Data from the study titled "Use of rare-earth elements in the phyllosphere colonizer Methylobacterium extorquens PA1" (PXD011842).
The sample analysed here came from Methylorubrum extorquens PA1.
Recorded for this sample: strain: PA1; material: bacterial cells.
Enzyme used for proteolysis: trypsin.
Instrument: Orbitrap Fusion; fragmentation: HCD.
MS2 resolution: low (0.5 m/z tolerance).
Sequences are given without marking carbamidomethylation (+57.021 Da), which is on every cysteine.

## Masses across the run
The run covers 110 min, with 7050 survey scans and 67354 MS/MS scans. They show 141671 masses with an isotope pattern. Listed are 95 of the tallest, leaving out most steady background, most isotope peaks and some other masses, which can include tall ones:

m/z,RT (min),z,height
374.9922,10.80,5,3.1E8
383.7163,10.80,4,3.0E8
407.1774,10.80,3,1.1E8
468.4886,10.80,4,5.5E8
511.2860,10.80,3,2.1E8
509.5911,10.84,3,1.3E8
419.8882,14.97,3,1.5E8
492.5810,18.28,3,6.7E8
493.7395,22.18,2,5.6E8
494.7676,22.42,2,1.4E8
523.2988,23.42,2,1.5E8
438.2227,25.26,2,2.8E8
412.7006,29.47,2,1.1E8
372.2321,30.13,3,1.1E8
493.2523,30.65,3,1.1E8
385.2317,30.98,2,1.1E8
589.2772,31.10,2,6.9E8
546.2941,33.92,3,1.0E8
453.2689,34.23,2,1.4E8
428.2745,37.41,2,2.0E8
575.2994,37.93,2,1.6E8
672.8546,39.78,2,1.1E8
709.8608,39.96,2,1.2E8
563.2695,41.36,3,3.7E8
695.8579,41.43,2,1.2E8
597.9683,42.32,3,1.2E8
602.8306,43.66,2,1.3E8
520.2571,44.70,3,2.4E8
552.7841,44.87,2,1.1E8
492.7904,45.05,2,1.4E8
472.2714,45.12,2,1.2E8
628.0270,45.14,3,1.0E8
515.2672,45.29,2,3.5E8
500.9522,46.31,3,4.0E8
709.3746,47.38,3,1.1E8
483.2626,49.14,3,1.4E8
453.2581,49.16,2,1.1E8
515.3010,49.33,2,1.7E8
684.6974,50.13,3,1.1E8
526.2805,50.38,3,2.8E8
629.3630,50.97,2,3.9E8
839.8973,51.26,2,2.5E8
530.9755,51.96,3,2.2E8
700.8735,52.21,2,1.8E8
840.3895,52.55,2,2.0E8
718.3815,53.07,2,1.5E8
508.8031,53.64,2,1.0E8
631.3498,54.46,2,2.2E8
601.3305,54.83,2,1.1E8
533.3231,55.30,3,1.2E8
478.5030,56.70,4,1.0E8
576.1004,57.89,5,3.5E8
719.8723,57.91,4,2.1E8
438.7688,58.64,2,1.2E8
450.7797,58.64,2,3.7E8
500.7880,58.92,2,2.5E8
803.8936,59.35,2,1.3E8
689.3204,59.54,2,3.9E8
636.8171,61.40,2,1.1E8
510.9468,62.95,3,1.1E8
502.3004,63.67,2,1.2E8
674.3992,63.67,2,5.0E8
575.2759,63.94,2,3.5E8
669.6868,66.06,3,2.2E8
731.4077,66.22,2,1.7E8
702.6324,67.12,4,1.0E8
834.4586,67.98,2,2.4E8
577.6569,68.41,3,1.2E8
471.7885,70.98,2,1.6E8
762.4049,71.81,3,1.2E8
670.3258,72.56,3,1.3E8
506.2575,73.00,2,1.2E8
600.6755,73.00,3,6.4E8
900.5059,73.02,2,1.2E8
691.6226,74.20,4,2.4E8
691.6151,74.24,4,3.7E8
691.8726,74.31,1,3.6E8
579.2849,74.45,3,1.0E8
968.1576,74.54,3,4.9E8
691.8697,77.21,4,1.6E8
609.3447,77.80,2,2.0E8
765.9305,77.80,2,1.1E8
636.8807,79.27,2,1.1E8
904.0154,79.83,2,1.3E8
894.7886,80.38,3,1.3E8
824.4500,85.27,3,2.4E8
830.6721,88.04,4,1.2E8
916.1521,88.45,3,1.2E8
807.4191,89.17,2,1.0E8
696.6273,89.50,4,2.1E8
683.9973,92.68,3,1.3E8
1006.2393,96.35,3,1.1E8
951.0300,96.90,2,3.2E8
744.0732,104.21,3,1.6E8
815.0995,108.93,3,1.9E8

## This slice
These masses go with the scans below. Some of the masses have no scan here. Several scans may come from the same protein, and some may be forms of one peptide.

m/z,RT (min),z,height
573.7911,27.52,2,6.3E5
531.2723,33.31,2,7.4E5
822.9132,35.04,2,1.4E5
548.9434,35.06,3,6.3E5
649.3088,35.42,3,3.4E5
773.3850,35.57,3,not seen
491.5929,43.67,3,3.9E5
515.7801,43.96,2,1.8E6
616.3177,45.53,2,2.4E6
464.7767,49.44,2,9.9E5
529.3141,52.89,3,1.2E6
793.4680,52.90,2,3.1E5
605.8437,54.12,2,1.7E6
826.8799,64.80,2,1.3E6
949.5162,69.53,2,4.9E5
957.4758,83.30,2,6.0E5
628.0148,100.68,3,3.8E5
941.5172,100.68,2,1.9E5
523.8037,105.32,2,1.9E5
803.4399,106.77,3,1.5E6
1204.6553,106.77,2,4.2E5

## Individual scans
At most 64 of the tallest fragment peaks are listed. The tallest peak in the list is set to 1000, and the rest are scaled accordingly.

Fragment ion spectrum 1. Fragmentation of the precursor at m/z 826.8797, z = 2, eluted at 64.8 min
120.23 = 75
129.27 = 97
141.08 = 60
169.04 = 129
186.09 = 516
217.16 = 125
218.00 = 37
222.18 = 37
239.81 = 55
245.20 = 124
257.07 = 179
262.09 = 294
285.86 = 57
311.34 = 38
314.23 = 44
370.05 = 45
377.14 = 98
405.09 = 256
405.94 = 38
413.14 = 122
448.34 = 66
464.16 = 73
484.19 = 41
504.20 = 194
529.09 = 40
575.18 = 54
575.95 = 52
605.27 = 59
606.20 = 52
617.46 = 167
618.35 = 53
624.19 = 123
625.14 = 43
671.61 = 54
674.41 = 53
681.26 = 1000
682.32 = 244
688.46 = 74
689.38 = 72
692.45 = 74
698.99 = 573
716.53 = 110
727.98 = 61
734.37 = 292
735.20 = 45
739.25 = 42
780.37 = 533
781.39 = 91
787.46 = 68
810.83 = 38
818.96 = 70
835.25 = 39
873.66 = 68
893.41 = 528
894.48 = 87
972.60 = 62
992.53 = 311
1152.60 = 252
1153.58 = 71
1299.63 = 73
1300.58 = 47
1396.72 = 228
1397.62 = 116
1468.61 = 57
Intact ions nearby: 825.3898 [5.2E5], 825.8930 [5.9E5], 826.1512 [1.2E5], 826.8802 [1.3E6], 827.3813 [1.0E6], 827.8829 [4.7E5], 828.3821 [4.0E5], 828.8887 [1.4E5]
Ions assigned:
mz,ion
681.26,y6
698.99,y12²⁺
780.37,y7
893.41,y8
186.09,b2
992.53,y9
262.09,y2
734.37,y13²⁺
1152.60,y10
682.32,y6 iso1
1396.72,y12
257.07,b3
169.04,b2-NH3
245.20,y2-NH3
624.19,y5
1397.62,y12 iso1
377.14,y3
781.39,y7 iso1
894.48,y8 iso1
120.23,F immonium
464.16,y4
1299.63,y11
1153.58,y10 iso1
873.66,b8
972.60,b9
1300.58,y11 iso1
625.14,y5 iso1
484.19,b5-NH3
Peptide call: GQAPFCVLVGCSDSR 99%
Source protein: Carbonic anhydrase (BK022_17445, A0A1S1NY64, Methylorubrum extorquens)

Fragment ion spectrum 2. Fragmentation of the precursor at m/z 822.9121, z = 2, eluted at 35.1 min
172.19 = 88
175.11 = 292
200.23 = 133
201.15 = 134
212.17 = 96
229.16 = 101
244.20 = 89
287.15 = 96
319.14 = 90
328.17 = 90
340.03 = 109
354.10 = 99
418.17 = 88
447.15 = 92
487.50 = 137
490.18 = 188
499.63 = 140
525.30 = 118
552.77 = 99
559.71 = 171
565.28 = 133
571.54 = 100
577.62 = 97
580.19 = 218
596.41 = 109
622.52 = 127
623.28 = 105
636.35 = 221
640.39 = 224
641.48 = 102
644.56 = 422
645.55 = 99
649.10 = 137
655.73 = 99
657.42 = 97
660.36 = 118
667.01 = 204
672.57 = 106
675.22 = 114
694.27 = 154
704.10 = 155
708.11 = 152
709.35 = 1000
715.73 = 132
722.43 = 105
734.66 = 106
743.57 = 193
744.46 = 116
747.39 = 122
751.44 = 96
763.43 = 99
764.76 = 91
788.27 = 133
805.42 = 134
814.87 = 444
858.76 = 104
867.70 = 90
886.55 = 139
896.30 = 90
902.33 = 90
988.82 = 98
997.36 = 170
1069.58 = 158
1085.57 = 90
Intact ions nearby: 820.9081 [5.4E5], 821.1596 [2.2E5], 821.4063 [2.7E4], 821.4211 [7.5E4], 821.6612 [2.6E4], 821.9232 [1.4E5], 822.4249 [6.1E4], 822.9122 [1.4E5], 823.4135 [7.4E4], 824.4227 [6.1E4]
Ions assigned:
mz,ion
709.35,y12²⁺
814.87,precursor-NH3²⁺
644.56,y5
175.11,y1
580.19,y10²⁺
743.57,y6
487.50,b4
201.15,a2
744.46,y6 iso1
858.76,y7
229.16,b2
645.55,y5 iso1
902.33,b8
Peptide call: LDEEGSRDVQVIER 98%
Source protein: Ubiquinone biosynthesis protein, putative 2-polyprenylphenol 6-hydroxylase (ubiB, A0A2N9ALX5, Methylorubrum extorquens)

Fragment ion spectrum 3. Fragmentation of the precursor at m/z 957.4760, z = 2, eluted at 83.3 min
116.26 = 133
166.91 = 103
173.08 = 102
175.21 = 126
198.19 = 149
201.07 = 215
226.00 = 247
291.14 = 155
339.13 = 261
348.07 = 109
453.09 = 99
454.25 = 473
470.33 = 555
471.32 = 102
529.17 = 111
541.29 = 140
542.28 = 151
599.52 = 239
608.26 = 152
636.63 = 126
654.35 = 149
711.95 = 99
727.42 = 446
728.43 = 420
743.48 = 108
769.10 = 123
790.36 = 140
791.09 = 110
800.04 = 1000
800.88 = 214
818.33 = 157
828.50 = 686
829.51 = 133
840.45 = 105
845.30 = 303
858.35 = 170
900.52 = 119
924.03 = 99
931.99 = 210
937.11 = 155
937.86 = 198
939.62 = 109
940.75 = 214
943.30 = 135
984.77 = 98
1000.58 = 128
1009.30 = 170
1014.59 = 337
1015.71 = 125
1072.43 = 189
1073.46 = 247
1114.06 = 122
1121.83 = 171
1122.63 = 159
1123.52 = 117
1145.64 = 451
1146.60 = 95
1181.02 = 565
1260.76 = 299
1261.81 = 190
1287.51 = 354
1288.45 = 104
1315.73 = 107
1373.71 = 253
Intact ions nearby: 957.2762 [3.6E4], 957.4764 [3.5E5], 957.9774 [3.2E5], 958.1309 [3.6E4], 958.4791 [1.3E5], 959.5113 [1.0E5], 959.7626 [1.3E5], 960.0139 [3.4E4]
Ions assigned:
mz,ion
800.04,y14²⁺
828.50,y8
470.33,y4
1145.64,y10
727.42,y7
1014.59,y9
1260.76,y11
1373.71,y12
599.52,y5
201.07,b2
1261.81,y11 iso1
654.35,b6
541.29,b5
829.51,y8 iso1
175.21,y1
1015.71,y9 iso1
900.52,b8
1315.73,b12
173.08,a2
471.32,y4 iso1
1146.60,y10 iso1
Peptide call: SLDPQLDMWTGAEPVVR 99%
Source protein: Ubiquinone biosynthesis protein, putative 2-polyprenylphenol 6-hydroxylase (ubiB, A0A2N9ALX5, Methylorubrum extorquens)

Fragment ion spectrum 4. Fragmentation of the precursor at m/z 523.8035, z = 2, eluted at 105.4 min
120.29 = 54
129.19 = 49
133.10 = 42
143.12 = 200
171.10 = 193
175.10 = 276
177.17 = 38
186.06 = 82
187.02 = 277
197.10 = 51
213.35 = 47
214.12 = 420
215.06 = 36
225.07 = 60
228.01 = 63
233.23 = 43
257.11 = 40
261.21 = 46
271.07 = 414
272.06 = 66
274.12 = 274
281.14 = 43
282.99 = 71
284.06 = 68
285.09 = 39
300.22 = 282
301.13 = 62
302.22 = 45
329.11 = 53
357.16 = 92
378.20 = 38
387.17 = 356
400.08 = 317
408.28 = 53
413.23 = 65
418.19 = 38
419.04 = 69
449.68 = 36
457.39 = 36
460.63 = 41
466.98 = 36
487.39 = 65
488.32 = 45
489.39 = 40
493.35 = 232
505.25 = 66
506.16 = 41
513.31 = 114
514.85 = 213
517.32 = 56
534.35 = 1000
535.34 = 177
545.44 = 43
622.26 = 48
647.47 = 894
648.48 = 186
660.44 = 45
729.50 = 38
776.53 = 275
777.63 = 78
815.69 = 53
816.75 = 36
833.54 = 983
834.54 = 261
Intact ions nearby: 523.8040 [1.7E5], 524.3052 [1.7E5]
Ions assigned:
mz,ion
534.35,y4
833.54,y7
647.47,y5
214.12,b2
271.07,b3
387.17,y3
400.08,b4
175.10,y1
776.53,y6
274.12,y2
834.54,y7 iso1
514.85,precursor-H2O²⁺
648.48,y5 iso1
535.34,y4 iso1
513.31,b5
186.06,a2
777.63,y6 iso1
517.32,y4-NH3
660.44,b6
Peptide call: [Carbamyl]-GLGELFIVR 85%
Source protein: Carbonic anhydrase (BK022_17445, A0A1S1NY64, Methylorubrum extorquens)

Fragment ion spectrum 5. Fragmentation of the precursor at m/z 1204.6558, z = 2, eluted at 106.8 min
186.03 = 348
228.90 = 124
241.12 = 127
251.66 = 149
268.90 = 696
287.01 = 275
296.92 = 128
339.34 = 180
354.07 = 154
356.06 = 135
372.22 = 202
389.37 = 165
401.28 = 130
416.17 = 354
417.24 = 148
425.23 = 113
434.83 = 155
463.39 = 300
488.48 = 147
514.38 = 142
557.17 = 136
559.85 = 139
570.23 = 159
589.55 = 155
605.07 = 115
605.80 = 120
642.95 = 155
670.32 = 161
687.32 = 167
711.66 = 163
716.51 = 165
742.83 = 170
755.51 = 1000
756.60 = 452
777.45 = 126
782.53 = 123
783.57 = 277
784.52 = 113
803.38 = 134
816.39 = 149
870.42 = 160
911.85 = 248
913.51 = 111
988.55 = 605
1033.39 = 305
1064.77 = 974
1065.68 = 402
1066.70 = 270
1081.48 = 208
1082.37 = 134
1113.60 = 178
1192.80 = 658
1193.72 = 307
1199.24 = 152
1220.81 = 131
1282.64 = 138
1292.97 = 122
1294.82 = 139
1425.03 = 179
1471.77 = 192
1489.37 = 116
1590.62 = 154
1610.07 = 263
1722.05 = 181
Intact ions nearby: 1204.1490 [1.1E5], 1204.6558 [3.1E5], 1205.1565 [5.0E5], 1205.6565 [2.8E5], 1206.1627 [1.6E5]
Ions assigned:
mz,ion
755.51,y7
1064.77,y10
1192.80,y11
988.55,y19²⁺
756.60,y7 iso1
1065.68,y10 iso1
416.17,b4-H2O
186.03,b2
1193.72,y11 iso1
783.57,b8-NH3
1722.05,y16
687.32,b7
670.32,b7-NH3
488.48,y4
514.38,b5-NH3
782.53,b8-H2O
784.52,b8-NH3 iso1
Peptide call: NATFPGVIGEMVQPIVPAVLEAR 90%
Source protein: Carbonic anhydrase (BK022_17445, A0A1S1NY64, Methylorubrum extorquens)

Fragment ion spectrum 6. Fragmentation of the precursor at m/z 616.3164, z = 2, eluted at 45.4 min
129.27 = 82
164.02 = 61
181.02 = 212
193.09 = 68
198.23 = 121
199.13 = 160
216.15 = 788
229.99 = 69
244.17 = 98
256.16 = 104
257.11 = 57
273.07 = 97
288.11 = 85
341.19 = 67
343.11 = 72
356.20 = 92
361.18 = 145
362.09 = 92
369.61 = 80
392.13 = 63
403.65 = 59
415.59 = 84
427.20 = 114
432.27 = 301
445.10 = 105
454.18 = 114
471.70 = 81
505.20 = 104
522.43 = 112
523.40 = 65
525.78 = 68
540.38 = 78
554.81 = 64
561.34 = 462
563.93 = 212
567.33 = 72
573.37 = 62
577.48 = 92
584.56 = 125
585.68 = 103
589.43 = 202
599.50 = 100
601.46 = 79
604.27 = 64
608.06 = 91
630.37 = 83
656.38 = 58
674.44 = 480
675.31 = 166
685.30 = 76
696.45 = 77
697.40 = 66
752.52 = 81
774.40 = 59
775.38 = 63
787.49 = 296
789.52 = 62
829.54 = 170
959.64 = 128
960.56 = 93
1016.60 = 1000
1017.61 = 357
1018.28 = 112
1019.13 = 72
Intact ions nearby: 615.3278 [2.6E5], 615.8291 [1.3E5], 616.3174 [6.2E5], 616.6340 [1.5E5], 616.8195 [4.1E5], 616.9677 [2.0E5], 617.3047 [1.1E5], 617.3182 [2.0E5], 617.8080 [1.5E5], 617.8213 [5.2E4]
Ions assigned:
mz,ion
1016.60,y10
216.15,b2
674.44,y6
561.34,y5
1017.61,y10 iso1
432.27,y4
787.49,y7
675.31,y6 iso1
199.13,b2-NH3
361.18,y3
959.64,y9
198.23,b2-H2O
427.20,b5-H2O
445.10,b5
256.16,b3-NH3
273.07,b3
960.56,y9 iso1
540.38,b6-H2O
656.38,y6-H2O
Peptide call: SQGGDLLEASVR 99%
Source protein: Carbonic anhydrase (BK022_17445, A0A1S1NY64, Methylorubrum extorquens)

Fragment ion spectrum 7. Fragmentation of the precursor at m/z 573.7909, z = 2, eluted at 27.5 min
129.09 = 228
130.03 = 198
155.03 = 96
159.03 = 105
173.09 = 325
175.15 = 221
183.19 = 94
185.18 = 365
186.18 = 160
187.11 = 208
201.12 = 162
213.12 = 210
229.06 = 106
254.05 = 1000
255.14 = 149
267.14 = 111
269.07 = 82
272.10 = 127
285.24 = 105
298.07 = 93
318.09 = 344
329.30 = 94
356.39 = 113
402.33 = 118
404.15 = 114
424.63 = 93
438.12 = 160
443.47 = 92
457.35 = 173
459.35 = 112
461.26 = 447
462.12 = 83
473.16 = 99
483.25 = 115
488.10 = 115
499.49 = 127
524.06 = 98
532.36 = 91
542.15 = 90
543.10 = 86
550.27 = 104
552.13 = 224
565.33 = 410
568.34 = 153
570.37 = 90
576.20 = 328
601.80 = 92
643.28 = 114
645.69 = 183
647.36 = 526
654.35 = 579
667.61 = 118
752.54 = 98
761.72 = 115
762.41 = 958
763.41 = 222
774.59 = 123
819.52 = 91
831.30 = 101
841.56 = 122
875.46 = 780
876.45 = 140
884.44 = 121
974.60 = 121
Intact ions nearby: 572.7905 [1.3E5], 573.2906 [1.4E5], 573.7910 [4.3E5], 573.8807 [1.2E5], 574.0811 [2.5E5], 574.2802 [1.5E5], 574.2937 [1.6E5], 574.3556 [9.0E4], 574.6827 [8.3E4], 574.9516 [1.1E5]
Ions assigned:
mz,ion
762.41,y7
875.46,y8
647.36,y6
461.26,y4
576.20,y5
173.09,b2
763.41,y7 iso1
175.15,y1
876.45,y8 iso1
272.10,b3
974.60,y9
404.15,y3
155.03,b2-H2O
462.12,y4 iso1
Peptide call: ATVLDADGTQR 99%
Source protein: Ubiquinone biosynthesis protein, putative 2-polyprenylphenol 6-hydroxylase (ubiB, A0A2N9ALX5, Methylorubrum extorquens)

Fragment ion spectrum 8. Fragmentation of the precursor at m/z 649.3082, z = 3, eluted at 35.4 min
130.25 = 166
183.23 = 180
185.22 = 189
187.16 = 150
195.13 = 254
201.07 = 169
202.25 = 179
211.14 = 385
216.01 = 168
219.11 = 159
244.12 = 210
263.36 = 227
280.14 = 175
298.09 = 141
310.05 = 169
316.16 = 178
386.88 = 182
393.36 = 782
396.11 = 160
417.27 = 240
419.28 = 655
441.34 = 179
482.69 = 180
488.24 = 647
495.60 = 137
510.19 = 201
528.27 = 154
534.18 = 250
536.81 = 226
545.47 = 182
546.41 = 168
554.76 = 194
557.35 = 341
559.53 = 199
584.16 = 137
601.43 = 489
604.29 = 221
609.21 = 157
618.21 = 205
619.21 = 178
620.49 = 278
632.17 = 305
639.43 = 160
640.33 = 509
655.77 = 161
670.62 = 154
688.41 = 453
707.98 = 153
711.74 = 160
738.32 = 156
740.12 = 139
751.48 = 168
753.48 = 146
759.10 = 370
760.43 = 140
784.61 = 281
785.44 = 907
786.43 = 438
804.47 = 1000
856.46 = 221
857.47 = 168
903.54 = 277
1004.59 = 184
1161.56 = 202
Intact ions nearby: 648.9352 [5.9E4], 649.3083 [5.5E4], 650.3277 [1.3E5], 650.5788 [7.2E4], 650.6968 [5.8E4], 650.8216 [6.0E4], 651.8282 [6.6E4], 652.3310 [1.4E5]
Ions assigned:
mz,ion
785.44,y8
393.36,y8²⁺
419.28,y12³⁺
488.24,y5
601.43,y6
688.41,y7
786.43,y8 iso1
759.10,y14²⁺
417.27,y4
536.81,b9-H2O²⁺
856.46,y9
1161.56,b10
187.16,b2
Peptide call: EGNENFRNEAPSLAANGR 98%
Source protein: Carbonic anhydrase (BK022_17445, A0A1S1NY64, Methylorubrum extorquens)

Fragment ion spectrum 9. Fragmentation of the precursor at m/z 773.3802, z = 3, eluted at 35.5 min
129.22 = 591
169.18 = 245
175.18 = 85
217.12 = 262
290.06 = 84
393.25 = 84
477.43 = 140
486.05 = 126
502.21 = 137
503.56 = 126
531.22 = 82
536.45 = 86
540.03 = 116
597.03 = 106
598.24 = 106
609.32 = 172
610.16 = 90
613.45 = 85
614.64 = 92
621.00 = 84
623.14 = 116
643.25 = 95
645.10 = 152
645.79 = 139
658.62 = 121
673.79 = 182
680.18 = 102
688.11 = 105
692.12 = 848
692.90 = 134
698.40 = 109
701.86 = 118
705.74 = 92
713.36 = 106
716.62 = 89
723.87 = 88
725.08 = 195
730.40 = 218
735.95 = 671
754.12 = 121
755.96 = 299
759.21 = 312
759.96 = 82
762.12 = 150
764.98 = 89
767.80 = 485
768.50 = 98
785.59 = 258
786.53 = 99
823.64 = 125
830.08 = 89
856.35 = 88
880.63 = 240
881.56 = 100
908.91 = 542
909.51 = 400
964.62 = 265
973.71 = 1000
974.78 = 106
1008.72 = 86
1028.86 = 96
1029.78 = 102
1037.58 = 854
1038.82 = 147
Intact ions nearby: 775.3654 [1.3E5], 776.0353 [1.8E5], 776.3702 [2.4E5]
Ions assigned:
mz,ion
973.71,y18²⁺
1037.58,y19²⁺
692.12,y19³⁺
735.95,y20³⁺
908.91,y17²⁺
759.21,y14²⁺
785.59,y8
880.63,y16²⁺
502.21,b4
823.64,y15²⁺
658.62,b11-H2O²⁺ or b18³⁺
701.86,y13²⁺
786.53,y8 iso1
768.50,y8-NH3
175.18,y1
Peptide call: LMKEGNENFRNEAPSLAANGR 99%
Source protein: Carbonic anhydrase (BK022_17445, A0A1S1NY64, Methylorubrum extorquens)

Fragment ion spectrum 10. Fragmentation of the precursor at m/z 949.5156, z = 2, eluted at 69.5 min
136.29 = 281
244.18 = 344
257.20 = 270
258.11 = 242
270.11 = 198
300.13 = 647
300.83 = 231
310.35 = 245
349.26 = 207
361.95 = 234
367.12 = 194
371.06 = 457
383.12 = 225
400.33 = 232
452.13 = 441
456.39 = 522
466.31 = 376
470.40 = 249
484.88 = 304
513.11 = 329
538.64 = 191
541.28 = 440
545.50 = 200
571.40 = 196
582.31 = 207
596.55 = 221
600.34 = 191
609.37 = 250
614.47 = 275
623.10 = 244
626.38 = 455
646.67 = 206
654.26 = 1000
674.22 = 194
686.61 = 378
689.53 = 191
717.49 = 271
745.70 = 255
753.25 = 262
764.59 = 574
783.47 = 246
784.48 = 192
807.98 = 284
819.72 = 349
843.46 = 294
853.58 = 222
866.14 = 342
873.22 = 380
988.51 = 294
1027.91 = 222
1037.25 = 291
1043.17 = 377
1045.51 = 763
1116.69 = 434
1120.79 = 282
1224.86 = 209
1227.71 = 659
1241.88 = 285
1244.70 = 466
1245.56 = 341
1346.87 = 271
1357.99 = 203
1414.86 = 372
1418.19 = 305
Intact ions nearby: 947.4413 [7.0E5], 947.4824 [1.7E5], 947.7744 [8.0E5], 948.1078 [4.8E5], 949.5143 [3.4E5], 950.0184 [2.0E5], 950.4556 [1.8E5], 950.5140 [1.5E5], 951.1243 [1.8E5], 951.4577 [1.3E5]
Ions assigned:
mz,ion
654.26,b7
1045.51,y10
300.13,b3
764.59,y15²⁺
1244.70,y12
371.06,b4
626.38,a7
541.28,b6
1116.69,y11
873.22,y8
466.31,b5-H2O
1414.86,y14
244.18,y2
1245.56,y12 iso1
988.51,y9
623.10,y12²⁺
853.58,b9
545.50,y5
Peptide call: LADALGLQAGDQVTLSTPK 99%
Source protein: Lipoprotein-releasing ABC transporter permease subunit (KEC54_06080, A0AAX3WIG4, Methylorubrum extorquens)

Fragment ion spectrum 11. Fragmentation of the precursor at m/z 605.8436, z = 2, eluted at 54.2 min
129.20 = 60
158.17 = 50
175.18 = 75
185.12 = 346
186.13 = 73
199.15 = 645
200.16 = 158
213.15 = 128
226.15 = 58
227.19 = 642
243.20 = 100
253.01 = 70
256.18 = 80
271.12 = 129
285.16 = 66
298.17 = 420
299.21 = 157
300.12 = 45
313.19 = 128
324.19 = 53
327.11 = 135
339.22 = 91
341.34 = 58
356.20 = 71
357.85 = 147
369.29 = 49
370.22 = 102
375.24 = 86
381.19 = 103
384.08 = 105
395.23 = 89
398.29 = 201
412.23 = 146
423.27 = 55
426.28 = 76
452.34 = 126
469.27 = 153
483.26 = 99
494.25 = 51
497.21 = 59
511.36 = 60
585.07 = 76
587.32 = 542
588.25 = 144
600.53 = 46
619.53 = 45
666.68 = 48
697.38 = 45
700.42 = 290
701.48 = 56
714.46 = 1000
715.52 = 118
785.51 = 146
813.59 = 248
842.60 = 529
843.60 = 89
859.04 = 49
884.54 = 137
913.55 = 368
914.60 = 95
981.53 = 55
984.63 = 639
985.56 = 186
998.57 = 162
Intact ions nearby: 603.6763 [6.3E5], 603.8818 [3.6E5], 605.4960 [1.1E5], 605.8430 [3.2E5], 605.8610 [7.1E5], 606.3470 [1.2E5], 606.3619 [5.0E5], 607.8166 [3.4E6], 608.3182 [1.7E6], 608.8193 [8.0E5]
Ions assigned:
mz,ion
587.32,y5
185.12,a2
700.42,y6
813.59,y7
398.29,b4
998.57,y9
588.25,y5 iso1
884.54,y8
327.11,b3
213.15,b2
381.19,b4-NH3
370.22,a4
375.24,y3
175.18,y1
285.16,y5-H2O²⁺
511.36,b5
701.48,y6 iso1
981.53,y9-NH3
494.25,b5-NH3
158.17,y1-NH3
Peptide call: IVNALLPDAER 99%
Source protein: Ubiquinone biosynthesis protein, putative 2-polyprenylphenol 6-hydroxylase (ubiB, A0A2N9ALX5, Methylorubrum extorquens)

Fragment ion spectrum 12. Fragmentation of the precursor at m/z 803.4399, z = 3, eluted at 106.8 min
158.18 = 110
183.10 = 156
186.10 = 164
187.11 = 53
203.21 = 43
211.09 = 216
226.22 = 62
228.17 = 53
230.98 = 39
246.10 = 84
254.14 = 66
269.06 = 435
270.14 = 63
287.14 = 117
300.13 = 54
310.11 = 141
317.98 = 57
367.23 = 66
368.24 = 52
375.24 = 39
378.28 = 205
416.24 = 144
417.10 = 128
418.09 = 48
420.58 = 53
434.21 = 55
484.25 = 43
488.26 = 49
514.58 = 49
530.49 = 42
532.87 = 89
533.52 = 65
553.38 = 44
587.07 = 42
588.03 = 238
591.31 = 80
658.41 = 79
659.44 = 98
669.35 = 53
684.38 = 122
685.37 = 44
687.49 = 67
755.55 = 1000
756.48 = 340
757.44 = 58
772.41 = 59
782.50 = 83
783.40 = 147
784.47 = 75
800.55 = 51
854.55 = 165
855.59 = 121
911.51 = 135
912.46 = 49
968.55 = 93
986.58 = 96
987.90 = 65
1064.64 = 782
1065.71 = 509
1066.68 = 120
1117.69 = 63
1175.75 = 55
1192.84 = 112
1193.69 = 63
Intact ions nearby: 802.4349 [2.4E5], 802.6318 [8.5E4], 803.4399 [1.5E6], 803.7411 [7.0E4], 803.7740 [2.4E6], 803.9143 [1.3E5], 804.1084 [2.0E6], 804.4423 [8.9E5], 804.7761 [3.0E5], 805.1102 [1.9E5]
The same neutral mass as scan 5, at another charge and at about the same time. Recurring here: scan 5's b2, b7, y4, y7, y10 and y11.
Ions assigned:
mz,ion
755.55,y7
1064.64,y10
1065.71,y10 iso1
269.06,b3-H2O
756.48,y7 iso1
588.03,y11-H2O²⁺
378.28,y7²⁺
854.55,y8
186.10,b2
783.40,b8-NH3
416.24,b4-H2O
911.51,b18²⁺ or y17²⁺
287.14,b3
1192.84,y11
158.18,a2 or y1-NH3
659.44,a7
986.58,b10
968.55,b10-H2O
532.87,y10²⁺
246.10,y2
782.50,b8-H2O
658.41,y6
784.47,b8-NH3 iso1
687.49,b7
1193.69,y11 iso1
434.21,b4
1175.75,y11-NH3
228.17,y2-H2O
669.35,b7-H2O
800.55,b8
488.26,y4
375.24,y3
Peptide call: NATFPGVIGEMVQPIVPAVLEAR 99%
Source protein: Carbonic anhydrase (BK022_17445, A0A1S1NY64, Methylorubrum extorquens)

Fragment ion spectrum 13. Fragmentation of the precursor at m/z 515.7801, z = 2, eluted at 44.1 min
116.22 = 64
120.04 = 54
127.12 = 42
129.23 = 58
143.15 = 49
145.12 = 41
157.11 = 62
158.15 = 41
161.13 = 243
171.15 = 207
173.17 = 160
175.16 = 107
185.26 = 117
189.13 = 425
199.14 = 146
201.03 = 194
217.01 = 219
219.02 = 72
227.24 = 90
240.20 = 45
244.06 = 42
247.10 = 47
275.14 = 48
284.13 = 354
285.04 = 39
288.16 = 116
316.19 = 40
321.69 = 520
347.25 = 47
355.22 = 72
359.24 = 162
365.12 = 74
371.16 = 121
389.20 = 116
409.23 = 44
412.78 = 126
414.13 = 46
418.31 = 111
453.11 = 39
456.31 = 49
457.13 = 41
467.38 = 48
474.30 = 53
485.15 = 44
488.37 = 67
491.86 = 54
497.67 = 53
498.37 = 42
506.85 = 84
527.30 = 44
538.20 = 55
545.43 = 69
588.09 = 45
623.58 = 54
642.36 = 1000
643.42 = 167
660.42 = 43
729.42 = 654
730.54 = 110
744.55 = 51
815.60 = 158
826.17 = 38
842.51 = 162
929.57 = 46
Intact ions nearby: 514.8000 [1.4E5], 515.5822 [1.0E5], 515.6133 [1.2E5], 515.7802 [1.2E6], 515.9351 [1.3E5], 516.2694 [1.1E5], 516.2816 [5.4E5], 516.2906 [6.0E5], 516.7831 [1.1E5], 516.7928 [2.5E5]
Ions assigned:
mz,ion
642.36,y6
729.42,y7
321.69,y6²⁺
189.13,b2
284.13,b3-H2O
161.13,a2
171.15,b2-H2O
643.42,y6 iso1
359.24,y3
842.51,y8
412.78,y8-H2O²⁺
371.16,b4-H2O
288.16,y2
389.20,b4
730.54,y7 iso1
175.16,y1
506.85,precursor-H2O²⁺
545.43,y5
157.11,y1-H2O
474.30,y4
929.57,y9
527.30,y5-H2O
Peptide call: TSLSPADALR 99%
Source protein: Carbonic anhydrase (BK022_17445, A0A1S1NY64, Methylorubrum extorquens)

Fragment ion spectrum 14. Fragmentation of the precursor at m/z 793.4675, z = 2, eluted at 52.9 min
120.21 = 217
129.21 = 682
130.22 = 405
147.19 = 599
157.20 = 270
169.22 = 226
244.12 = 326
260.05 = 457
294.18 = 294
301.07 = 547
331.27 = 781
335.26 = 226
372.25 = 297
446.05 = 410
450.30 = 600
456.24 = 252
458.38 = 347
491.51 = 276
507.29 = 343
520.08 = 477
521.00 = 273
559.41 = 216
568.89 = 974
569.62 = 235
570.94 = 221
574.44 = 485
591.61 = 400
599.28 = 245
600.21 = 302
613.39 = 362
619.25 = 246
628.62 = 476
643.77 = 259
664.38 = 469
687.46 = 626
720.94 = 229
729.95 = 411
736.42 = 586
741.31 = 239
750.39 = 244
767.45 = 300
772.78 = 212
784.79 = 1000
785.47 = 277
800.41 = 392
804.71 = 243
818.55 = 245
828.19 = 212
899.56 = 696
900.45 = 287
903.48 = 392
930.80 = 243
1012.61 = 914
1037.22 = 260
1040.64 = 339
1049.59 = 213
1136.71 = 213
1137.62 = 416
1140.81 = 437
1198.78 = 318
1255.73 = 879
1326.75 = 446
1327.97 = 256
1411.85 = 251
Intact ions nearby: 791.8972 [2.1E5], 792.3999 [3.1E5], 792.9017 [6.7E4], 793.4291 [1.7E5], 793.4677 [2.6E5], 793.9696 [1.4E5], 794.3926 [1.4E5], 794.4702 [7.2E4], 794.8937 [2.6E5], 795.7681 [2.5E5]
Ions assigned:
mz,ion
784.79,precursor-H2O²⁺
1012.61,b9
1255.73,b11
331.27,y3
899.56,y8
129.21,a1 or y1-H2O
687.46,y6 or b6
450.30,y8²⁺ or b8²⁺
147.19,y1
574.44,y5
628.62,b11²⁺
1326.75,b12
1140.81,b10
800.41,b7
900.45,y8 iso1
1411.85,y13-H2O or a13
570.94,b10²⁺
Peptide call: RLTTQSLVIQDALK 99%
Source protein: Carbonic anhydrase (BK022_17445, A0A1S1NY64, Methylorubrum extorquens)

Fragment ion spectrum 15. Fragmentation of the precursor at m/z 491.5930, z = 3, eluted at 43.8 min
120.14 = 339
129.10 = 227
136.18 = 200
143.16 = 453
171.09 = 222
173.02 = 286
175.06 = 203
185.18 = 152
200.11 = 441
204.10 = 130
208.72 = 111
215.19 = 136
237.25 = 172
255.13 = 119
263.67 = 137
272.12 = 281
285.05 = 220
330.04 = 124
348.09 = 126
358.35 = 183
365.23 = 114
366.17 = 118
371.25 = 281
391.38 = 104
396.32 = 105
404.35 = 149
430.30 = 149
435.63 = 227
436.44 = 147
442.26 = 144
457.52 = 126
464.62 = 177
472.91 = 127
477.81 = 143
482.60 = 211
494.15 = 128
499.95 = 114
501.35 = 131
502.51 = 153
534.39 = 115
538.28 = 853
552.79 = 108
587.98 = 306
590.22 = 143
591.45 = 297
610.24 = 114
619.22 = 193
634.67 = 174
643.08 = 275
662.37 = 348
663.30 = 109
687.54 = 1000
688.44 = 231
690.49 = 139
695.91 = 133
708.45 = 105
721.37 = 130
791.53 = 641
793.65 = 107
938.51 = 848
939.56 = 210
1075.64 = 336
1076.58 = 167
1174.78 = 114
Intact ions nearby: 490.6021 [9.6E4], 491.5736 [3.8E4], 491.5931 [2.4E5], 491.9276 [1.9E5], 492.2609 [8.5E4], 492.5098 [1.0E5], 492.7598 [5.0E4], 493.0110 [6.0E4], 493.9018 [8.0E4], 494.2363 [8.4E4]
Ions assigned:
mz,ion
687.54,y12²⁺
538.28,y9²⁺
938.51,y8
791.53,y7
143.16,a2
662.37,y6
120.14,F immonium
1075.64,y9
587.98,y10²⁺
591.45,y5
272.12,y2
371.25,y3
171.09,b2
175.06,y1
136.18,Y immonium
1076.58,y9 iso1
255.13,y2-NH3
534.39,y4
1174.78,y10
663.30,y6 iso1
396.32,y7²⁺
Peptide call: VAQVHFEAGYVPR 99%
Source protein: Ubiquinone biosynthesis protein, putative 2-polyprenylphenol 6-hydroxylase (ubiB, A0A2N9ALX5, Methylorubrum extorquens)

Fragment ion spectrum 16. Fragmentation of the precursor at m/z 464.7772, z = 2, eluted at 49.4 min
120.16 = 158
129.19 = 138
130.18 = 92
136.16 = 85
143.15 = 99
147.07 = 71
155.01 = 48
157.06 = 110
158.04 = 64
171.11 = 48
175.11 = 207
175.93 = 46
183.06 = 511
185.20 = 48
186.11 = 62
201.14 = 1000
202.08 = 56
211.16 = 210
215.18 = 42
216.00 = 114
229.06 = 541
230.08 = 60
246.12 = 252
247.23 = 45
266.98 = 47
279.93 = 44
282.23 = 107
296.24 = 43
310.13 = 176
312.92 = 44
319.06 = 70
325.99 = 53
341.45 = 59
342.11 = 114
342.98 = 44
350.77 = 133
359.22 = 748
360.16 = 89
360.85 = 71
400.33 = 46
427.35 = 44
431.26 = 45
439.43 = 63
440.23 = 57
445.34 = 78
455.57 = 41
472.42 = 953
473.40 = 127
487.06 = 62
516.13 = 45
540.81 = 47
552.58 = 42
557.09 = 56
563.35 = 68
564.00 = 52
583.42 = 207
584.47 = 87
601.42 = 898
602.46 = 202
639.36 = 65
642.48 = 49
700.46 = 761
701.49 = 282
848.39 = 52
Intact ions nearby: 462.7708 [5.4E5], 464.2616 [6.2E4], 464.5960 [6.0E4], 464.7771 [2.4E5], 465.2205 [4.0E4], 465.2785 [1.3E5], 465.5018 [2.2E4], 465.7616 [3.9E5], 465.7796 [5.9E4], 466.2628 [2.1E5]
Ions assigned:
mz,ion
201.14,a2
472.42,y4
601.42,y5
700.46,y6
359.22,y3
229.06,b2
701.49,y6 iso1
246.12,y2
211.16,b2-H2O
175.11,y1
583.42,y5-H2O
602.46,y5 iso1
310.13,b3-H2O
350.77,y6²⁺
473.40,y4 iso1
157.06,y1-H2O
360.16,y3 iso1
584.47,y5-H2O iso1
400.33,y7²⁺
Peptide call: EVVEILAR 99%
Source protein: Ubiquinone biosynthesis protein, putative 2-polyprenylphenol 6-hydroxylase (ubiB, A0A2N9ALX5, Methylorubrum extorquens)

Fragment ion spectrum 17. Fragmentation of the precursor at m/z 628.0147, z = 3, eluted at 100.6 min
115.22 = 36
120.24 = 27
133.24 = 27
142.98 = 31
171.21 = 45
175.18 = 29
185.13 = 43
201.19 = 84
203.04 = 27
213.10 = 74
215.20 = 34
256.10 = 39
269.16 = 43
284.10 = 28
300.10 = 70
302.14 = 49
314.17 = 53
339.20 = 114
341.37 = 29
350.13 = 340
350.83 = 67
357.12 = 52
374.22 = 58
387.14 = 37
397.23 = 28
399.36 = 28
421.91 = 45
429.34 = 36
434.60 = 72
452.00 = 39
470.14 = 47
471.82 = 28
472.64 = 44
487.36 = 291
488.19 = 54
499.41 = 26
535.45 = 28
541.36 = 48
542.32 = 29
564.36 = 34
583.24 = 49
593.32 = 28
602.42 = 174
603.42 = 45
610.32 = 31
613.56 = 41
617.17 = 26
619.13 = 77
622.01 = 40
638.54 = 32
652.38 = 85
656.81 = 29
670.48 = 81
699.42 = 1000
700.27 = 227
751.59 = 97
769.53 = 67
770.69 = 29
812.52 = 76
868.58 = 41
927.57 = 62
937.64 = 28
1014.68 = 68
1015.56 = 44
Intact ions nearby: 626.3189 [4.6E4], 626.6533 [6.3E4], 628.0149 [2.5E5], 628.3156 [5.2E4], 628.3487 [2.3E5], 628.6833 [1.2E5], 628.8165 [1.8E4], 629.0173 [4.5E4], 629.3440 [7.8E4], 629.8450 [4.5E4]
Ions assigned:
mz,ion
699.42,y6
350.13,y6²⁺
487.36,y4
700.27,y6 iso1
602.42,y5
339.20,b4-H2O
751.59,b8-H2O
652.38,b7-H2O
670.48,b7
812.52,y7
1014.68,y9
769.53,b8
927.57,y8
374.22,y3
488.19,y4 iso1
541.36,b6
603.42,y5 iso1
1015.56,y9 iso1
868.58,b9
115.22,a2
175.18,y1
770.69,b8 iso1
937.64,b10-H2O
Peptide call: AALTLAEVVSDIPDIAQR 99%
Source protein: Ubiquinone biosynthesis protein, putative 2-polyprenylphenol 6-hydroxylase (ubiB, A0A2N9ALX5, Methylorubrum extorquens)

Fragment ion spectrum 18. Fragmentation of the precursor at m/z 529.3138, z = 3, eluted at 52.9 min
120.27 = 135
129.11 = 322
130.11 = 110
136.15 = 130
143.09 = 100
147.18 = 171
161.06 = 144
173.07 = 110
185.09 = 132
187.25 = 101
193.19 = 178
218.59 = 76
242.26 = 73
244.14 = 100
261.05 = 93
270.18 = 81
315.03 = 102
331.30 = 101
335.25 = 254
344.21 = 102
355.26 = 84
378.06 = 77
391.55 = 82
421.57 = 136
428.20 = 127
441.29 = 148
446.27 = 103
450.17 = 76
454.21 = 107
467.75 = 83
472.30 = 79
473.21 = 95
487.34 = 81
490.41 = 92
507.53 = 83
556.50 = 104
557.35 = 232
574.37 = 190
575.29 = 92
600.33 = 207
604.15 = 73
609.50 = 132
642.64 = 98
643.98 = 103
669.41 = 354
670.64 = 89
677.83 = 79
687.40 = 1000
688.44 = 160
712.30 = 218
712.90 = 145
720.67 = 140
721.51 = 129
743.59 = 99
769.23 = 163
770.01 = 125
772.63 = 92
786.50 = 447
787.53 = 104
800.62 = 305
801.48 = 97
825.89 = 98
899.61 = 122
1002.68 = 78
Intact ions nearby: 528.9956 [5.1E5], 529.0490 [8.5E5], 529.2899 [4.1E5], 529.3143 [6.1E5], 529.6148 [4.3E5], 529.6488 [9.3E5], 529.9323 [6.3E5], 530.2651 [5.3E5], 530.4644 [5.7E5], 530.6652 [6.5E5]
The same neutral mass as scan 14, in a different charge state and at about the same time. The peaks in common include scan 14's b7, y1, y3 and y5.
Ions assigned:
mz,ion
687.40,y6 or b6
786.50,y7
669.41,b6-H2O or y6-H2O
129.11,a1 or y1-H2O
800.62,b7
557.35,y5-NH3
600.33,b5
574.37,y5
147.18,y1
441.29,b8-H2O²⁺ or y8-H2O²⁺
720.67,b13²⁺
899.61,y8 or b8
787.53,y7 iso1
446.27,y4
344.21,b6²⁺ or y6²⁺
331.30,y3
801.48,b7 iso1
575.29,y5 iso1
270.18,b2
472.30,b4
Peptide call: RLTTQSLVIQDALK 99%
Source protein: Carbonic anhydrase (BK022_17445, A0A1S1NY64, Methylorubrum extorquens)

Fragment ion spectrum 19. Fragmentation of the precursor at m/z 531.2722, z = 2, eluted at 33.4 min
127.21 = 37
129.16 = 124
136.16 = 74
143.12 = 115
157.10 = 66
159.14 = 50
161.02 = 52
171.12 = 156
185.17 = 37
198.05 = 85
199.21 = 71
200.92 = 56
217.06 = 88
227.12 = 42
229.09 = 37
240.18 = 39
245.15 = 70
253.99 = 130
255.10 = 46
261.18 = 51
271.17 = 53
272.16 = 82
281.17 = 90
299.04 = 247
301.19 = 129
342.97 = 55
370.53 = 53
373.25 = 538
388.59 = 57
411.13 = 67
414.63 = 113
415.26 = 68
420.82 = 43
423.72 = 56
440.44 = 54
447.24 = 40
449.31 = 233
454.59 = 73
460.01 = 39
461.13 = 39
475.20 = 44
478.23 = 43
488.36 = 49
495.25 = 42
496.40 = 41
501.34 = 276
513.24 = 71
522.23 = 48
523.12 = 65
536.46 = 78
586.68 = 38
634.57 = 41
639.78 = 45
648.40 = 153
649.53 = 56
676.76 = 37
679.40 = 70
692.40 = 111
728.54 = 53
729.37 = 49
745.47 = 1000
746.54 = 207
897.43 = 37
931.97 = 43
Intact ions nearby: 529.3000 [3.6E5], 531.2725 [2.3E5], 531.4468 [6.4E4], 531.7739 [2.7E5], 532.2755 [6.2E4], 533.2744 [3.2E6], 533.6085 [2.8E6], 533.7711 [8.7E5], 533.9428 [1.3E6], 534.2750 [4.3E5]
Ions assigned:
mz,ion
745.47,y7
373.25,y7²⁺
501.34,y5
746.54,y7 iso1
648.40,y6
129.16,b2
198.05,b3-H2O
272.16,y2
649.53,y6 iso1
Peptide call: GASTPFGTAPR 99%
Source protein: Lipoprotein-releasing ABC transporter permease subunit (KEC54_06080, A0AAX3WIG4, Methylorubrum extorquens)

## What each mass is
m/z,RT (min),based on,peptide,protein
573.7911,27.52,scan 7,ATVLDADGTQR,ubiB
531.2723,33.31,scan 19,GASTPFGTAPR,Lipoprotein-releasing ABC transporter permease subunit (A0AAX3WIG4)
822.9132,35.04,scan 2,LDEEGSRDVQVIER,ubiB
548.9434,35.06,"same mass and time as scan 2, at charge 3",LDEEGSRDVQVIER,ubiB
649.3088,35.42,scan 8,EGNENFRNEAPSLAANGR,Carbonic anhydrase (A0A1S1NY64)
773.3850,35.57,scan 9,LMKEGNENFRNEAPSLAANGR,Carbonic anhydrase (A0A1S1NY64)
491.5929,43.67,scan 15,VAQVHFEAGYVPR,ubiB
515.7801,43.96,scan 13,TSLSPADALR,Carbonic anhydrase (A0A1S1NY64)
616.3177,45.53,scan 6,SQGGDLLEASVR,Carbonic anhydrase (A0A1S1NY64)
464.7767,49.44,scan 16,EVVEILAR,ubiB
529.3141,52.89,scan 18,RLTTQSLVIQDALK,Carbonic anhydrase (A0A1S1NY64)
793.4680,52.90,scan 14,RLTTQSLVIQDALK,Carbonic anhydrase (A0A1S1NY64)
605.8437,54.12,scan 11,IVNALLPDAER,ubiB
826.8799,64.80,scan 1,GQAPFCVLVGCSDSR,Carbonic anhydrase (A0A1S1NY64)
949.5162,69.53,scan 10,LADALGLQAGDQVTLSTPK,Lipoprotein-releasing ABC transporter permease subunit (A0AAX3WIG4)
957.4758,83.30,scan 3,SLDPQLDMWTGAEPVVR,ubiB
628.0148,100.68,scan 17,AALTLAEVVSDIPDIAQR,ubiB
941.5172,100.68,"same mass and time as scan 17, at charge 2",AALTLAEVVSDIPDIAQR,ubiB
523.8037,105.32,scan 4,[Carbamyl]-GLGELFIVR,Carbonic anhydrase (A0A1S1NY64)
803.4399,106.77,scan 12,NATFPGVIGEMVQPIVPAVLEAR,Carbonic anhydrase (A0A1S1NY64)
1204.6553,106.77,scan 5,NATFPGVIGEMVQPIVPAVLEAR,Carbonic anhydrase (A0A1S1NY64)

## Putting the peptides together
- Scans 1, 4, 5, 6, 8, 9, 12, 13, 14 and 18: 8 peptides of Carbonic anhydrase (BK022_17445, A0A1S1NY64, Methylorubrum extorquens). These scans cover residues 48-78, 87-101, 111-119, 166-200 and 209-222 of its 246 residues.
- Scans 2, 3, 7, 11, 15, 16 and 17: 7 peptides of Ubiquinone biosynthesis protein, putative 2-polyprenylphenol 6-hydroxylase (ubiB, A0A2N9ALX5, Methylorubrum extorquens). These scans cover residues 143-153, 181-191, 196-203, 341-353, 419-435, 454-471 and 479-492 of its 521 residues.
- Scans 10 and 19: 2 peptides of Lipoprotein-releasing ABC transporter permease subunit (KEC54_06080, A0AAX3WIG4, Methylorubrum extorquens). These scans cover residues 182-211 of its 439 residues.